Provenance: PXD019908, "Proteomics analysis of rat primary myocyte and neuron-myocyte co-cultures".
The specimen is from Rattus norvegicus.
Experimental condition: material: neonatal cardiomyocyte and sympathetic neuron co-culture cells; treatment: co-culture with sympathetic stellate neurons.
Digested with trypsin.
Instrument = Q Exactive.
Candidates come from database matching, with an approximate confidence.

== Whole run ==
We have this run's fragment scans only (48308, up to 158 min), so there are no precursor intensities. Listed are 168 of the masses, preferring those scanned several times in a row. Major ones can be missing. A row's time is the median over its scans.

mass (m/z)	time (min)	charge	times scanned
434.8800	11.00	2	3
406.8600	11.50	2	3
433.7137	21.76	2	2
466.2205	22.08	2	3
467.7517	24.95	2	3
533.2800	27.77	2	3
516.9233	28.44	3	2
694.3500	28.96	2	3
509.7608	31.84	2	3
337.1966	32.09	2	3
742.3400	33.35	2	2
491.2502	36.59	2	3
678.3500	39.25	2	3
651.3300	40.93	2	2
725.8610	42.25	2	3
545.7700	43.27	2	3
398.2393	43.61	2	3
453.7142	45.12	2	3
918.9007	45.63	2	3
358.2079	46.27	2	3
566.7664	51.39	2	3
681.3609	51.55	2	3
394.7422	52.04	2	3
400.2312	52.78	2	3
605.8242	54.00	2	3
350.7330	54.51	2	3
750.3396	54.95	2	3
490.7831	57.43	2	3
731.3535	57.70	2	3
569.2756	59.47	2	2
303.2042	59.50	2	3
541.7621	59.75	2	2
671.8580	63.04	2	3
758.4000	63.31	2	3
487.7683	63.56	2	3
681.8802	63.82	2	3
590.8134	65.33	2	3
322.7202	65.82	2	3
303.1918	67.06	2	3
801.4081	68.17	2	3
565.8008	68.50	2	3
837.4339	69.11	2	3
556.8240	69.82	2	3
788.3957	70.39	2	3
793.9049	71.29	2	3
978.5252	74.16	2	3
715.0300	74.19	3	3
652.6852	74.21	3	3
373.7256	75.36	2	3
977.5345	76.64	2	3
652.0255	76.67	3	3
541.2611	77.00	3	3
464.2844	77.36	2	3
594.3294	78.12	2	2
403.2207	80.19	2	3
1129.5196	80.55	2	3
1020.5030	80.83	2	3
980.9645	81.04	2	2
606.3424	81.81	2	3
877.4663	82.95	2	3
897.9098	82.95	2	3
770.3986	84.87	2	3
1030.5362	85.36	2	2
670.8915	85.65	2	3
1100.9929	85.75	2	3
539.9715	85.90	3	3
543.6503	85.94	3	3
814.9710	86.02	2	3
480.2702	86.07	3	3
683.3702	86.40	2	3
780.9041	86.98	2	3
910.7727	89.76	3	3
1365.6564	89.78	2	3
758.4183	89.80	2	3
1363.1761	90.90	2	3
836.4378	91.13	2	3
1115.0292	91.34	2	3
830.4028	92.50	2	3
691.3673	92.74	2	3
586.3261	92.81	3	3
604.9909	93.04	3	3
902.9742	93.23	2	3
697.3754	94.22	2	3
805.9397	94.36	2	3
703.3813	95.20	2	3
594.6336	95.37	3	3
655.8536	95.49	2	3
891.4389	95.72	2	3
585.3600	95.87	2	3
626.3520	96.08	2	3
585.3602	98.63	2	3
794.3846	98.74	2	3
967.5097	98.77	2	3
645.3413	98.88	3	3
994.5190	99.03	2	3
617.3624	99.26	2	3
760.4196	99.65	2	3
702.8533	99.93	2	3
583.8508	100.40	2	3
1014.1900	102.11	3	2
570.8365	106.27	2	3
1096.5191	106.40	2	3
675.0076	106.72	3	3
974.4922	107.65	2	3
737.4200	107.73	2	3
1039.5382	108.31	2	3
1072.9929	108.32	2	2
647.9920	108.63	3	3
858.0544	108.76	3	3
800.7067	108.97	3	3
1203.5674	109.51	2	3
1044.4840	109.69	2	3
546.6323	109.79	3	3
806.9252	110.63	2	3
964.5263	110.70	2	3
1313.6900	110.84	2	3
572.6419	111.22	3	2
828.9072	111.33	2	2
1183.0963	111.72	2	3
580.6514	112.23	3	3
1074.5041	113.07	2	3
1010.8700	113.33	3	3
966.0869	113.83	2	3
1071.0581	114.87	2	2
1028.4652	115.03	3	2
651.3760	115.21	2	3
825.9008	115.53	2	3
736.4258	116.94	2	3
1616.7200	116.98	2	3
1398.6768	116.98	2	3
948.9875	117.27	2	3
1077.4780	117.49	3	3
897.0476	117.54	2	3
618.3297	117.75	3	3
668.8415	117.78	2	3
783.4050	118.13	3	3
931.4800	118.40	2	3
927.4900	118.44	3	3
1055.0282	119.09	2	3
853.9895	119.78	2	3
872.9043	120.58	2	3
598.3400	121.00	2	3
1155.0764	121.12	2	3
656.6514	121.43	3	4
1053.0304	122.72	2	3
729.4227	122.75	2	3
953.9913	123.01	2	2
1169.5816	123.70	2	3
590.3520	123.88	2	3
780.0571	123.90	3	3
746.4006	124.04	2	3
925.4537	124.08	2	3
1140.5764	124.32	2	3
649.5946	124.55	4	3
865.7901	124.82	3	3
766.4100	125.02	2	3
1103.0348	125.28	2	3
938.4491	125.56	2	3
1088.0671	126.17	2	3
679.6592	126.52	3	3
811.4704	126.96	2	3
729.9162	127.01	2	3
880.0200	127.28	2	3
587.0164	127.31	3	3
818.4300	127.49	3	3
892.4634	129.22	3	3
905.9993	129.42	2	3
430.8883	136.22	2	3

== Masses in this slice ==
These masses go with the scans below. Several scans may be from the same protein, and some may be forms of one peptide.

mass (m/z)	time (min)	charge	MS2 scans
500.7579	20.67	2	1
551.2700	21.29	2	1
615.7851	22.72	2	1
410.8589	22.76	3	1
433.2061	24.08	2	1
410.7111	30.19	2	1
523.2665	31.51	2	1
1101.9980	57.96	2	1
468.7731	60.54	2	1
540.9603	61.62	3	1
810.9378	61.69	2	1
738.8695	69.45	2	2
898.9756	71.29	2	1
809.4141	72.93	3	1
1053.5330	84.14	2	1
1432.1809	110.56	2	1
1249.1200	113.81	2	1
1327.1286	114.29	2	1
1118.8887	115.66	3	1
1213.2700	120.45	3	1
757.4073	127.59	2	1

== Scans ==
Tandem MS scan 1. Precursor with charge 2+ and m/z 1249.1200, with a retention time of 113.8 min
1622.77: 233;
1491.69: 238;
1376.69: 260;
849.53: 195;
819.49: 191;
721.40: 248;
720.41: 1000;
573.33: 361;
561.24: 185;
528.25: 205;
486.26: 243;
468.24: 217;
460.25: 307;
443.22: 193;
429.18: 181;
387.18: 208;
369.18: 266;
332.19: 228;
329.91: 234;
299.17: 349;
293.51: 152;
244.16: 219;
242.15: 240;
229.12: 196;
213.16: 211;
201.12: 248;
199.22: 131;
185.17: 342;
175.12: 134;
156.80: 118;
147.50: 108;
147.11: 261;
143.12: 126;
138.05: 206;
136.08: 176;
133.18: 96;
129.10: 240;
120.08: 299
Peak labels: 147.11: y1 +K; 332.19: y3 +NA; 460.25: y4 +Q; 573.33: y5 +L; 720.41: y6 +F; 819.49: y7 +V; 1376.69: y12; 1491.69: y13 +D; 1622.77: y14 +M; 213.16: b2 +LV; 486.26: b5 +ESG; 129.10: y1-H2O; 201.12: y2-NH3; 443.22: y4-NH3; 468.24: b5-H2O; 185.17: a2; 229.12: int. VE; 242.15: int. IQ; 429.18: int. PEMA; 528.25: int. PEMAV; 120.08: imm F
Candidate: LVESGIQFMDEPEMAVFLQNAK via the M+1 peak
Confidence: 98%
Protein: Tripartite motif-containing protein 55 (Trim55, Q5PQN5)

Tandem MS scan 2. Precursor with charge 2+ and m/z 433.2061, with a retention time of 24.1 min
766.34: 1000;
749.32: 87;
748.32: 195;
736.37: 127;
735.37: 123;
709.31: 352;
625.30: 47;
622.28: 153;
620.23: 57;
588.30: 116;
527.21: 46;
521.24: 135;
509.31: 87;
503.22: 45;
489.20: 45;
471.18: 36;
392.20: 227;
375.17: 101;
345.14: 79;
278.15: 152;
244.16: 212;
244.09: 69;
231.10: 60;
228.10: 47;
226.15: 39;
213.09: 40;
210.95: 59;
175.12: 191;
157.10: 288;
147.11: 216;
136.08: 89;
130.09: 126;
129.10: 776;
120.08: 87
Peak labels: 147.11: y1 +K; 278.15: y2 +M; 392.20: y3 +N; 521.24: y4 +E; 622.28: y5 +T; 709.31: y6 +S; 766.34: y7 +G; 157.10: b2 +VG; 130.09: y1-NH3; 375.17: y3-NH3; 503.22: y4-H2O; 748.32: y7-H2O; 749.32: y7-NH3; 129.10: a2; 231.10: int. TE; 244.09: int. EN; 345.14: int. TEN
Candidate: VGSTENMK
Confidence: 99%
Protein: Microtubule-associated protein 4 (Map4, Q5M7W5)

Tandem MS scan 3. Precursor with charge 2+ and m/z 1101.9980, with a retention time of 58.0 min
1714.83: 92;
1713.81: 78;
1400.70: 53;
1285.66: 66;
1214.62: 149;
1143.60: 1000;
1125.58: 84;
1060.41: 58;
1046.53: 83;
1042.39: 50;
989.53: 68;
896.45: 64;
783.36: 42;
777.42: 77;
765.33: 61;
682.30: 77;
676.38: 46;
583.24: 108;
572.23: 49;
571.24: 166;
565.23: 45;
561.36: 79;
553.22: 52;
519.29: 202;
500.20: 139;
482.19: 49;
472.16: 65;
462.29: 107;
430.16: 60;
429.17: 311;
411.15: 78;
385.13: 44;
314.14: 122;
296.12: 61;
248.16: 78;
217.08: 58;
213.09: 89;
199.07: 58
Peak labels: 248.16: y2 +TK; 462.29: y4 +TL; 561.36: y5 +V; 676.38: y6 +D; 777.42: y7 +T; 989.53: y9 +PD; 1046.53: y10 +G; 1143.60: y11 +P; 1214.62: y12 +A; 1285.66: y13 +A; 1400.70: y14 +D; 1713.81: y17 +PDT; 217.08: b2 +ES; 1060.41: b11; 1125.58: y11-H2O; 199.07: b2-H2O; 385.13: b4-H2O; 472.16: b5-H2O; 1042.39: b11-H2O; 213.09: int. PD; 296.12: int. PDT-H2O; 314.14: int. PDT; 500.20: int. PDTDA; 583.24: int. PGPDTD; 1714.83: y17 13C
Candidate: ESEGSPDTDAAPGPDTDVTLTK
Confidence: 99%
Protein: Microtubule-associated protein 4 (Map4, Q5M7W5)

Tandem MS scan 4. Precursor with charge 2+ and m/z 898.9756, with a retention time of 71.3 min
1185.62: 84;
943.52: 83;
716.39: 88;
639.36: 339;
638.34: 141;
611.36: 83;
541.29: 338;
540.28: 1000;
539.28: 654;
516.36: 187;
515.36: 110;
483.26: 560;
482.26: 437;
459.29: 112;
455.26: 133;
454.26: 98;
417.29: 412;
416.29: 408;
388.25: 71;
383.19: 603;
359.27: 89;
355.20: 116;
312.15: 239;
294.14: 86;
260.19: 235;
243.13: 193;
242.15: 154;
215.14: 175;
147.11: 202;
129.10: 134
Peak labels: 147.11: y1 +K; 388.25: y3 +LQ; 459.29: y4 +A; 716.39: y6 +QE; 943.52: y8 +NL; 1185.62: y10 +NQ; 243.13: b2 +EL; 129.10: y1-H2O; 215.14: a2
Candidate: ELLQQNQNLQEALQK
Confidence: 90%
Protein: Oxidized low-density lipoprotein receptor 1 (Olr1, O70156)

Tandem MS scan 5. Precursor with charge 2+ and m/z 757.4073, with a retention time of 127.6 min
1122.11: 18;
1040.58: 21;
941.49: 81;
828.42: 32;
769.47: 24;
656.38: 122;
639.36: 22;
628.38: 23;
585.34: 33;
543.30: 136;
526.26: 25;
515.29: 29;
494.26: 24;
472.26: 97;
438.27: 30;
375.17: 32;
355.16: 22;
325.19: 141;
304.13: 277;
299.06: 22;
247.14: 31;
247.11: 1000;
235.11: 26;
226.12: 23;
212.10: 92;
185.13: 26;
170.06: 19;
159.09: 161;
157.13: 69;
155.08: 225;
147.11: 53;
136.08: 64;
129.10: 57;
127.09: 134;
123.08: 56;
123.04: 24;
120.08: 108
Peak labels: 247.11: y2 +PM; 304.13: y3 +G; 375.17: y4 +A; 325.19: b3 +IPN; 438.27: b4 +I; 585.34: b5 +F; 656.38: b6 +A; 769.47: b7 +I; 1040.58: b10 +GDV; 639.36: b6-NH3; 628.38: a6; 127.09: int. GP-CO; 155.08: int. GP; 157.13: int. AI-CO; 185.13: int. AI; 212.10: int. PN; 226.12: int. AGP; 472.26: int. PNIF; 543.30: int. PNIFA; 120.08: imm F
Candidate: IPNIFAIGDVVAGPM
Confidence: 99%
Protein: Dihydrolipoyl dehydrogenase, mitochondrial (Dld, Q6P6R2)

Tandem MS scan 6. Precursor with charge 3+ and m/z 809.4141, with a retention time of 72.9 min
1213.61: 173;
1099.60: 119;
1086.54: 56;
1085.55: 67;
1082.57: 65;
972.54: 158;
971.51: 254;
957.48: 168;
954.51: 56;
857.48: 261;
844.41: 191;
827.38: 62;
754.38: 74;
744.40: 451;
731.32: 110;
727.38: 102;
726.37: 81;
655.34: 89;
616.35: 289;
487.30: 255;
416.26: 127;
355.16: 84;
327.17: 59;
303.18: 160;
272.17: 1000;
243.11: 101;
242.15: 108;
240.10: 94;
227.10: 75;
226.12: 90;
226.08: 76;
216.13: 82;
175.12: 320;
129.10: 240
Peak labels: 175.12: y1 +R; 303.18: y2 +Q; 416.26: y3 +L; 487.30: y4 +A; 616.35: y5 +E; 744.40: y6 +Q; 857.48: y7 +L; 971.51: y8 +N; 1099.60: y9 +Q; 216.13: b2 +SK; 731.32: b6; 844.41: b7 +L; 957.48: b8 +L; 1085.55: b9 +Q; 1213.61: b10 +Q; 727.38: y6-NH3; 954.51: y8-NH3; 1082.57: y9-NH3; 726.37: y12-H2O++; 327.17: b3-H2O; 827.38: b7-NH3; 242.15: int. LQ; 243.11: int. QN
Candidate: SKEQEELLQQNQNLQEALQR
Confidence: 99%
Protein: Oxidized low-density lipoprotein receptor 1 (Olr1, O70156)

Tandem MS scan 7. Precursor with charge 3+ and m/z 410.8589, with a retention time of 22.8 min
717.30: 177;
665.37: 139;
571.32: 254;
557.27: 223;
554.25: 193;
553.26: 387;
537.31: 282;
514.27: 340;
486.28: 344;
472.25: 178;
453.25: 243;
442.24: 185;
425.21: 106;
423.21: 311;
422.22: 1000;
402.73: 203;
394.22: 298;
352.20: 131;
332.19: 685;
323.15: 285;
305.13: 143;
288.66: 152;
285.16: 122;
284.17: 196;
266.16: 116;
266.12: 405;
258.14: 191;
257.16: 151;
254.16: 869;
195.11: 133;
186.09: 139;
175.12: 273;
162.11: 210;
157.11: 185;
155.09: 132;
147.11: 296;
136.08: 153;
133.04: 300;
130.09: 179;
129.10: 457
Peak labels: 147.11: y1 +K; 284.17: y2 +H; 442.24: y4 +GT; 557.27: y5 +D; 717.30: y6 +C[Carbamidomethyl]; 254.16: b2 +RP; 514.27: b4 +PY; 129.10: y1-H2O; 130.09: y1-NH3; 266.16: y2-H2O; 425.21: y4-NH3; 486.28: a4; 133.04: imm C(cam); 136.08: imm Y
Candidate: RPPYC[Carbamidomethyl]DGTHK
Confidence: 99%
Protein: RCG33529, isoform CRA_c (rCG_33529, A6HIL3)

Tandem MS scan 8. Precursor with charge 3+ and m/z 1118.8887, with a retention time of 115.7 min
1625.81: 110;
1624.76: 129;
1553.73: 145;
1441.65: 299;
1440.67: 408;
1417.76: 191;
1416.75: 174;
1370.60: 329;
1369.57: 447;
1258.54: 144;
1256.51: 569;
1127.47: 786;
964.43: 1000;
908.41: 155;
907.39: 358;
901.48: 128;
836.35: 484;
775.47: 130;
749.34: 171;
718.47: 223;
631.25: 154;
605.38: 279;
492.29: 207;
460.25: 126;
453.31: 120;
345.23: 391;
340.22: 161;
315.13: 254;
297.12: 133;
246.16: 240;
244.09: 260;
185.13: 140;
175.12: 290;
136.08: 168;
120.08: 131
Peak labels: 175.12: y1 +R; 246.16: y2 +A; 345.23: y3 +V; 460.25: y4 +D; 749.34: y6 +C[Carbamidomethyl]E; 836.35: y7 +S; 907.39: y8 +A; 964.43: y9 +G; 1127.47: y10 +Y; 1256.51: y11 +E; 1553.73: y14 +LAL; 1624.76: y15 +A; 492.29: b5; 605.38: b6 +I; 718.47: b7 +L; 775.47: b8 +G; 1416.75: b15; 901.48: b19++; 185.13: int. AL; 244.09: int. NE; 297.12: int. NEA-H2O; 315.13: int. NEA; 136.08: imm Y; 1417.76: b15 13C
Candidate: ILGAHILGPGAGEMVNEAALALEYGASC[Carbamidomethyl]EDVAR
Confidence: 99%
Protein: Dihydrolipoyl dehydrogenase, mitochondrial (Dld, Q6P6R2)

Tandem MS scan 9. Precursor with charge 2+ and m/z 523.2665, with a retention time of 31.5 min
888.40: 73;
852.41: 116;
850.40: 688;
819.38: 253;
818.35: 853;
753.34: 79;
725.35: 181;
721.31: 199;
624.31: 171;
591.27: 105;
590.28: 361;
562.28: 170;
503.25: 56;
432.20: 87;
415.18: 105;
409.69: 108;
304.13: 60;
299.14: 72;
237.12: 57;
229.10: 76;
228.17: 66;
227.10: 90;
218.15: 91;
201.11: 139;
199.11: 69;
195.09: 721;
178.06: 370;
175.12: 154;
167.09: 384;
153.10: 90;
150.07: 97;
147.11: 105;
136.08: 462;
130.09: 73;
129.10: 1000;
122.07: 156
Peak labels: 175.12: y1 +R; 432.20: y3 +PC[Carbamidomethyl]; 503.25: y4 +A; 590.28: y5 +S; 721.31: y6 +M; 818.35: y7 +P; 409.69: y7++; 228.17: b2 +VK; 415.18: y3-NH3
Candidate: VKPMSAPC[Carbamidomethyl]R
Confidence: 99%
Protein: Microtubule-associated protein 4 (Map4, Q5M7W5)

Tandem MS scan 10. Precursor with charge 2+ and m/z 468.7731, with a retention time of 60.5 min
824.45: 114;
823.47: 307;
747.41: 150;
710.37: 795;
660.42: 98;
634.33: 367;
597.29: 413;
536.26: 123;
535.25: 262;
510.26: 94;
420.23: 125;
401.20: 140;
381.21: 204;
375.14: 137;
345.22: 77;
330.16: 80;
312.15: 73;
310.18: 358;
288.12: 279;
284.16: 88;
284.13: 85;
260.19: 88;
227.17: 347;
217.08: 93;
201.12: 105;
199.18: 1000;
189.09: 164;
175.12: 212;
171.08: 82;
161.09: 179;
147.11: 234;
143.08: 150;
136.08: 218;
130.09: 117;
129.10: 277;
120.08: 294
Peak labels: 147.11: y1 +K; 310.18: y2 +Y; 381.21: y3 +A; 510.26: y4 +E; 597.29: y5 +S; 710.37: y6 +I; 823.47: y7 +L; 227.17: b2 +IL; 129.10: y1-H2O; 130.09: y1-NH3; 199.18: a2; 189.09: int. SE-CO; 201.12: int. IS; 217.08: int. SE; 288.12: int. SEA; 312.15: int. ISE-H2O; 330.16: int. ISE; 136.08: imm Y
Candidate: ILISEAYK
Confidence: 99%
Protein: AFG3 like matrix AAA peptidase subunit 2 (Afg3l2, F1LN92)

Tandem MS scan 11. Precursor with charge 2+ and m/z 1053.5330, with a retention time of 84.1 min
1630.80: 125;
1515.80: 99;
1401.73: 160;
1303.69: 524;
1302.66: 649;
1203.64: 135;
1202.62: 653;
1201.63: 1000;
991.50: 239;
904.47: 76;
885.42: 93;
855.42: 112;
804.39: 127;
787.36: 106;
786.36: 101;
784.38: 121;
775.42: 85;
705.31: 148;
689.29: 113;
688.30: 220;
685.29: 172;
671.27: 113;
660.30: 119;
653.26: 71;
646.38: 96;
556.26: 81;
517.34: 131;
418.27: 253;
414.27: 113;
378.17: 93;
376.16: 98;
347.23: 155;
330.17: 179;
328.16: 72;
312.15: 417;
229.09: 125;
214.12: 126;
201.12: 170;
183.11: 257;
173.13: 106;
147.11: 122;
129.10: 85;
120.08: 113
Peak labels: 147.11: y1 +K; 347.23: y3 +SI; 418.27: y4 +A; 517.34: y5 +V; 646.38: y6 +E; 775.42: y7 +E; 904.47: y8 +E; 991.50: y9 +S; 1201.63: y11 +PL; 1302.66: y12 +T; 1401.73: y13 +V; 1515.80: y14 +N; 201.12: b2 +VT; 330.17: b3 +E; 705.31: b6 +FNN; 804.39: b7 +V; 1202.62: b11; 129.10: y1-H2O; 183.11: b2-H2O; 312.15: b3-H2O; 688.30: b6-NH3; 787.36: b7-NH3; 173.13: a2; 214.12: int. NV; 229.09: int. NN; 328.16: int. NNV; 376.16: int. FNN; 378.17: int. TEF; 556.26: int. PLSEE; 120.08: imm F
Candidate: VTEFNNVTPLSEEEVASIK
Confidence: 99%
Protein: Microtubule-associated protein 4 (Map4, Q5M7W5)

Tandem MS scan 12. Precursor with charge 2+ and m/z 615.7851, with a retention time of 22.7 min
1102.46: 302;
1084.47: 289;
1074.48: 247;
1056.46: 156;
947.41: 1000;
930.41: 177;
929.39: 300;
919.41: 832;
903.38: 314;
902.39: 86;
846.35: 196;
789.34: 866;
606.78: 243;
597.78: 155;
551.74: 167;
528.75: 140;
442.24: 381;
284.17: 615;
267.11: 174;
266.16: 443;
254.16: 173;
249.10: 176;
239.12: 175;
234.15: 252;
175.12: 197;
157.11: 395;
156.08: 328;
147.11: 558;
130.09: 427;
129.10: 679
Same neutral mass as scan 7, in a different charge state and at about the same time. Recurring here: that scan's b2, y1, y2 and y4.
Peak labels: 147.11: y1 +K; 284.17: y2 +H; 442.24: y4 +GT; 1074.48: y9; 254.16: b2 +RP; 789.34: b6; 846.35: b7 +G; 947.41: b8 +T; 1084.47: b9 +H; 129.10: y1-H2O; 130.09: y1-NH3; 266.16: y2-H2O; 1056.46: y9-H2O; 929.39: b8-H2O; 919.41: a8; 606.78: p-H2O++; 239.12: int. TH
Candidate: RPPYC[Carbamidomethyl]DGTHK
Confidence: 99%
Protein: RCG33529, isoform CRA_c (rCG_33529, A6HIL3)

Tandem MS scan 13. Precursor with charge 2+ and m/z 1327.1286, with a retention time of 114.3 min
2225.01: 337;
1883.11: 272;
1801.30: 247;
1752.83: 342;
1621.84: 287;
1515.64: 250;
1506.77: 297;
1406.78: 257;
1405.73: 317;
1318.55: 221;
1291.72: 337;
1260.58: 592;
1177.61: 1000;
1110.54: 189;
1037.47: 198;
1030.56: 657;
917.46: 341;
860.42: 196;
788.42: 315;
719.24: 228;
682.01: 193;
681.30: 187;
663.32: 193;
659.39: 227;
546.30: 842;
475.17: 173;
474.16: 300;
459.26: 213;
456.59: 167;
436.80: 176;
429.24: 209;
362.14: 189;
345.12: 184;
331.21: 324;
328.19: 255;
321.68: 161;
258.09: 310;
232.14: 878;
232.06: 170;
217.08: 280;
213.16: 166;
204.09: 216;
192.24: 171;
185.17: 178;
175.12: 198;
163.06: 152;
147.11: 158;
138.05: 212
Peak labels: 175.12: y1 +R; 232.14: y2 +G; 331.21: y3 +V; 459.26: y4 +Q; 546.30: y5 +S; 659.39: y6 +I; 788.42: y7 +E; 917.46: y8 +E; 1030.56: y9 +L; 1177.61: y10 +F; 1405.73: y12 +DI; 1506.77: y13 +T; 2225.01: y19; 213.16: b2 +IV; 328.19: b3 +D; 429.24: b4 +T; 185.17: a2; 217.08: int. DT; 258.09: int. PC[Carbamidomethyl]; 345.12: int. PC[Carbamidomethyl]S; 474.16: int. DTPC[Carbamidomethyl]
Candidate: IVDTPC[Carbamidomethyl]SEMNTDIFLEEISQVGR
Confidence: 99%
Protein: Aminopeptidase-like 1 (Npepl1, A0A8I5Y6D5)

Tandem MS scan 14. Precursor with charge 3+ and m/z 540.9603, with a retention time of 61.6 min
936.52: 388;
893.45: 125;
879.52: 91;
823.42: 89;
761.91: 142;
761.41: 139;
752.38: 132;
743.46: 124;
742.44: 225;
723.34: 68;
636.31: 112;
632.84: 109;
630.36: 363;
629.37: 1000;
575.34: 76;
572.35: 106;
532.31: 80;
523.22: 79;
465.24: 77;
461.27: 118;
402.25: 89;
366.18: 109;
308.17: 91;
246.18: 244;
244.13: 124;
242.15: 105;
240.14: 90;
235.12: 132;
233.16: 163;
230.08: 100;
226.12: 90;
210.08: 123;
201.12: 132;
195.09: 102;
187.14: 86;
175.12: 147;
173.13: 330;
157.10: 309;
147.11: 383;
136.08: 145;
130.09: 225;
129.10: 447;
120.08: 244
Peak labels: 147.11: y1 +K; 246.18: y2 +V; 461.27: y5 +GGT; 532.31: y6 +A; 629.37: y7 +P; 742.44: y8 +L; 936.52: y10 +GH; 632.84: y13++ +DNV; 761.41: y16++ +GSL; 157.10: b2 +VG; 244.13: b3 +S; 130.09: y1-NH3; 226.12: b3-H2O; 129.10: a2; 173.13: int. SL-CO; 195.09: int. GH; 201.12: int. SL; 230.08: int. DN; 761.91: y16++ 13C
Candidate: VGSLDNVGHLPAGGTVK
Confidence: 99%
Protein: Microtubule-associated protein 4 (Map4, Q5M7W5)

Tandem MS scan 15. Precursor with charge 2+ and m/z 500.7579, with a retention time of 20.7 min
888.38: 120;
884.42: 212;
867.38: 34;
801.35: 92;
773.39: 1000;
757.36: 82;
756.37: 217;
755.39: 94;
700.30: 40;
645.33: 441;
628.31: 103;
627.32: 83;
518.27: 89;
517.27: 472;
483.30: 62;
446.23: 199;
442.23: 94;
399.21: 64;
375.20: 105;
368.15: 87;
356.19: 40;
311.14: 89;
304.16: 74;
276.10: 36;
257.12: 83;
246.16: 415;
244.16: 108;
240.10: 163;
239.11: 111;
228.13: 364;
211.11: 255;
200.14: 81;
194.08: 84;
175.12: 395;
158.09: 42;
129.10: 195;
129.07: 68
Peak labels: 175.12: y1 +R; 246.16: y2 +A; 375.20: y3 +E; 446.23: y4 +A; 517.27: y5 +A; 645.33: y6 +Q; 773.39: y7 +Q; 228.13: b2 +VQ; 356.19: b3 +Q; 158.09: y1-NH3; 627.32: y6-H2O; 628.31: y6-NH3; 755.39: y7-H2O; 756.37: y7-NH3; 884.42: y8-NH3; 442.23: y8-H2O++; 211.11: b2-NH3; 200.14: a2; 257.12: int. QQ
Candidate: VQQQAAEAR
Confidence: 90%
Protein: Large ribosomal subunit protein mL64 (Gadd45gip1, Q5XJW2)

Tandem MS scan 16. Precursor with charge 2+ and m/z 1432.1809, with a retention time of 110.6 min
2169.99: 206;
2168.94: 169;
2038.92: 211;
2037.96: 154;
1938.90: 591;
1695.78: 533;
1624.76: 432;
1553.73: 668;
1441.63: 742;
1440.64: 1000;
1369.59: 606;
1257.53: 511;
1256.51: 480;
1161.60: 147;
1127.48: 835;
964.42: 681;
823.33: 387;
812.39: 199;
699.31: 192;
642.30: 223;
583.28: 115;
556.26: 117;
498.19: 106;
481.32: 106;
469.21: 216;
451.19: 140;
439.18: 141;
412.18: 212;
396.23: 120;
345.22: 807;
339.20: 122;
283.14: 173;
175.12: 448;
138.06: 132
Against scan 8, this peptide measures about 491.30 Da lighter. Shared peaks include scan 8's y1, y3, y9, y10, y11, y14 and y15.
Peak labels: 175.12: y1 +R; 345.22: y3 +VA; 964.42: y9; 1127.48: y10 +Y; 1256.51: y11 +E; 1369.59: y12 +L; 1440.64: y13 +A; 1553.73: y14 +L; 1624.76: y15 +A; 1695.78: y16 +A; 1938.90: y18 +NE; 2037.96: y19 +V; 283.14: int. GPGA
Candidate: ILGPGAGEMVNEAALALEYGASC[Carbamidomethyl]EDVAR
Confidence: 90%
Protein: Dihydrolipoyl dehydrogenase, mitochondrial (Dld, Q6P6R2)

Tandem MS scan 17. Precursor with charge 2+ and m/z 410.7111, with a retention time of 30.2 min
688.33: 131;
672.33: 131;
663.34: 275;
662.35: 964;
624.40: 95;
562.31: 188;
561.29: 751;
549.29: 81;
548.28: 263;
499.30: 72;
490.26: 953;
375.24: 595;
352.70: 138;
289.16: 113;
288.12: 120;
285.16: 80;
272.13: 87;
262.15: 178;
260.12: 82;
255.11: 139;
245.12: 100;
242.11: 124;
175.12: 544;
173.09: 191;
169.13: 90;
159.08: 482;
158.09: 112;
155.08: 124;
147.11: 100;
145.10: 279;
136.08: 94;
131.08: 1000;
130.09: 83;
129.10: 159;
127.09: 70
Peak labels: 175.12: y1 +R; 262.15: y2 +S; 375.24: y3 +L; 490.26: y4 +D; 561.29: y5 +A; 662.35: y6 +T; 159.08: b2 +SA; 260.12: b3 +T; 158.09: y1-NH3; 245.12: y2-NH3; 242.11: b3-H2O; 131.08: a2; 145.10: int. AT-CO; 155.08: int. AT-H2O; 173.09: int. AT; 288.12: int. TAD
Candidate: SATADLSR
Confidence: 99%
Protein: Microtubule-associated protein 4 (Map4, Q5M7W5)

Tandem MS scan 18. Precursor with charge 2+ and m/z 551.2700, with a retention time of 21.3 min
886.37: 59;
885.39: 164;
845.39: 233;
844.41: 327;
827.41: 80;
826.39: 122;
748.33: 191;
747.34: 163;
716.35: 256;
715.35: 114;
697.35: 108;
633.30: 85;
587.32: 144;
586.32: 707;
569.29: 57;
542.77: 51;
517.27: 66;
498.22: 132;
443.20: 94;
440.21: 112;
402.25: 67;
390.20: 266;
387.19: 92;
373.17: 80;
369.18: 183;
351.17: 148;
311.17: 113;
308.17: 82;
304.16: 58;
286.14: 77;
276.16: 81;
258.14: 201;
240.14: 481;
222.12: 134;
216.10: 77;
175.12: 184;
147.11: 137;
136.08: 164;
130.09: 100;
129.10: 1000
Peak labels: 147.11: y1 +K; 276.16: y2 +E; 390.20: y3 +N; 586.32: y5 +PV; 844.41: y7 +EE; 258.14: b2 +EK; 387.19: b3 +E; 826.39: b7; 129.10: y1-H2O; 130.09: y1-NH3; 373.17: y3-NH3; 569.29: y5-NH3; 697.35: y6-H2O; 240.14: b2-H2O; 369.18: b3-H2O; 498.22: b4-H2O; 542.77: p-NH3++; 311.17: int. PVN
Candidate: EKEEPVNEK
Confidence: 90%
Protein: AFG3 like matrix AAA peptidase subunit 2 (Afg3l2, F1LN92)

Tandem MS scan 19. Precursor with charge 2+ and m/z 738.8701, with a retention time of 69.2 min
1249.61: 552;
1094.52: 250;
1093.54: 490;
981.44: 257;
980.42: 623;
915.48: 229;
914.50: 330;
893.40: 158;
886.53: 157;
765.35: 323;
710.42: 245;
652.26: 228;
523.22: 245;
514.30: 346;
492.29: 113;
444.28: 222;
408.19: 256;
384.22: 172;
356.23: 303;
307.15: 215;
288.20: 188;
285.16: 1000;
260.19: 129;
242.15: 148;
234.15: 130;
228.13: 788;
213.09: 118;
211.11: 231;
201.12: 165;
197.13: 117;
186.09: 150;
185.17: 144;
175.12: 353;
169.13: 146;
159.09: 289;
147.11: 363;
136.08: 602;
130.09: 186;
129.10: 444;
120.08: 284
Peak labels: 147.11: y1 +K; 307.15: y2 +C[Carbamidomethyl]; 408.19: y3 +T; 523.22: y4 +D; 652.26: y5 +E; 765.35: y6 +L; 893.40: y7 +Q; 980.42: y8 +S; 1093.54: y9 +I; 1249.61: y11 +GV; 228.13: b2 +VQ; 285.16: b3 +G; 384.22: b4 +V; 129.10: y1-H2O; 130.09: y1-NH3; 211.11: b2-NH3; 356.23: a4; 186.09: int. QG; 201.12: int. IS; 242.15: int. QL
Candidate: VQGVISQLEDTC[Carbamidomethyl]K
Confidence: 99%
Protein: Tripartite motif-containing protein 55 (Trim55, Q5PQN5)

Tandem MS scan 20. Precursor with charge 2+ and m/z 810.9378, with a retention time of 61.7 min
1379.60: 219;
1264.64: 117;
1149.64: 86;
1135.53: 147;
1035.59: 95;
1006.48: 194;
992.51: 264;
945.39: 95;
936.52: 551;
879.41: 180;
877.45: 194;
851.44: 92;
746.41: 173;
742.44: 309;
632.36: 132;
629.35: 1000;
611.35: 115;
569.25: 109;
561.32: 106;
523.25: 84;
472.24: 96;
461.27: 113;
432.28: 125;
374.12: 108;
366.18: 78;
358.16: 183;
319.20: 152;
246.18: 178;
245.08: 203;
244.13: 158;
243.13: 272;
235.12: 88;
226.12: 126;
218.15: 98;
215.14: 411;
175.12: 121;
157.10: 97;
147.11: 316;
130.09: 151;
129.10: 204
The same neutral mass as scan 14, in a different charge state and at about the same time. Recurring here: that scan's b2, b3, y1, y2, y5, y7, y8 and y10.
Peak labels: 147.11: y1 +K; 246.18: y2 +V; 461.27: y5 +GGT; 629.35: y7 +PA; 742.44: y8 +L; 936.52: y10 +GH; 1035.59: y11 +V; 1149.64: y12 +N; 1264.64: y13 +D; 157.10: b2 +VG; 244.13: b3 +S; 472.24: b5 +LD; 992.51: b10; 130.09: y1-NH3; 611.35: y7-H2O; 226.12: b3-H2O; 569.25: b6-NH3; 129.10: a2
Candidate: VGSLDNVGHLPAGGTVK
Confidence: 99%
Protein: Microtubule-associated protein 4 (Map4, Q5M7W5)
Probable second peptide in the scan: LEDEEEMNAELTAK (2+, m/z 811.37): 218.15: y2; 243.13: b2; 319.20: y3; 358.16: b3; 632.36: y6; 1135.53: y10; 1379.60: y12

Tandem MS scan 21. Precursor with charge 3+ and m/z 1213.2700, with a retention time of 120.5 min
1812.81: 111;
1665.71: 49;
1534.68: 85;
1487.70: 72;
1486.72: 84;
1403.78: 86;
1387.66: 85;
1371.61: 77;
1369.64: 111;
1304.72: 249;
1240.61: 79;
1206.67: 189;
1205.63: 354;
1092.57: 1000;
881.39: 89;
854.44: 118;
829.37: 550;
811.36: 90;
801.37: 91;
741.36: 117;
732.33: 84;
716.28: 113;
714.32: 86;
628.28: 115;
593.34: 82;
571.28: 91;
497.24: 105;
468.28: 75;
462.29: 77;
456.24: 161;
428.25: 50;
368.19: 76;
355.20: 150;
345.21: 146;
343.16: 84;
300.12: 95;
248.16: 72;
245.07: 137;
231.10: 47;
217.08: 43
Peak labels: 248.16: y2 +TK; 462.29: y4 +TL; 593.34: y5 +M; 1092.57: y10; 1205.63: y11 +L; 1304.72: y12 +V; 1403.78: y13 +V; 245.07: b2 +DE; 716.28: b7; 829.37: b8 +I; 811.36: b8-H2O; 217.08: a2; 801.37: a8; 231.10: int. ET; 300.12: int. PSD; 368.19: int. PAAQ; 497.24: int. PAAQE
Candidate: DEEPSTGIPAAQEM[Oxidation]LLSSETEVVLPSDSIMTLTK via the M+3 peak
Confidence: 70%
Next best: DEEPSTGIP[Oxidation]AAQEMLLSSETEVVLPSDSIMTLTK via the M+3 peak (15%)
The site of the modification is ambiguous.
Protein: Microtubule-associated protein 4 (Map4, Q5M7W5)

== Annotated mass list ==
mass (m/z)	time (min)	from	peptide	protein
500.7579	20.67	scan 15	VQQQAAEAR	Gadd45gip1
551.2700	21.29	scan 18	EKEEPVNEK	Afg3l2
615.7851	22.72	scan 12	RPPYC[Carbamidomethyl]DGTHK	RCG33529, isoform CRA_c (A6HIL3)
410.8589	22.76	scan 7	RPPYC[Carbamidomethyl]DGTHK	RCG33529, isoform CRA_c (A6HIL3)
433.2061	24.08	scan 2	VGSTENMK	Map4
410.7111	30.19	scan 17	SATADLSR	Map4
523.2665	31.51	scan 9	VKPMSAPC[Carbamidomethyl]R	Map4
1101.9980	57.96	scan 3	ESEGSPDTDAAPGPDTDVTLTK	Map4
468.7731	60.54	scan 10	ILISEAYK	Afg3l2
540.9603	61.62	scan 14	VGSLDNVGHLPAGGTVK	Map4
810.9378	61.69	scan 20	VGSLDNVGHLPAGGTVK	Map4
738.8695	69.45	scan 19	VQGVISQLEDTC[Carbamidomethyl]K	Trim55
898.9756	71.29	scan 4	ELLQQNQNLQEALQK	Olr1
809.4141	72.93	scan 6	SKEQEELLQQNQNLQEALQR	Olr1
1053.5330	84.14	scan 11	VTEFNNVTPLSEEEVASIK	Map4
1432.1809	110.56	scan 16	ILGPGAGEMVNEAALALEYGASC[Carbamidomethyl]EDVAR	Dld
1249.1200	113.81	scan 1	LVESGIQFMDEPEMAVFLQNAK via the M+1 peak	Trim55
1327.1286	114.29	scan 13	IVDTPC[Carbamidomethyl]SEMNTDIFLEEISQVGR	Npepl1
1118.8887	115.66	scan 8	ILGAHILGPGAGEMVNEAALALEYGASC[Carbamidomethyl]EDVAR	Dld
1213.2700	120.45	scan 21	DEEPSTGIPAAQEM[Oxidation]LLSSETEVVLPSDSIMTLTK via the M+3 peak (site uncertain)	Map4
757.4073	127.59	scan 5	IPNIFAIGDVVAGPM	Dld

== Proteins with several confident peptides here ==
- Scans 1 and 19: 2 peptides of Tripartite motif-containing protein 55 (Trim55, Q5PQN5). These scans cover residues 186-198 and 261-282 of its 545 residues.
- Scans 2, 3, 9, 11, 14, 17, 20 and 21: 7 peptides of Microtubule-associated protein 4 (Map4, Q5M7W5). These scans cover residues 256-277, 400-433, 499-517, 827-834, 863-871, 913-920 and 976-992 of its 1057 residues.
- Scans 4 and 6: 2 peptides of Oxidized low-density lipoprotein receptor 1 (Olr1, O70156). These scans cover residues 167-181 and 208-227 of its 364 residues.
- Scans 5, 8 and 16: 3 peptides of Dihydrolipoyl dehydrogenase, mitochondrial (Dld, Q6P6R2). These scans cover residues 347-361 and 450-482 of its 509 residues.
- Scans 10 and 18: 2 peptides of AFG3 like matrix AAA peptidase subunit 2 (Afg3l2, F1LN92). These scans cover residues 702-709 and 791-799 of its 802 residues.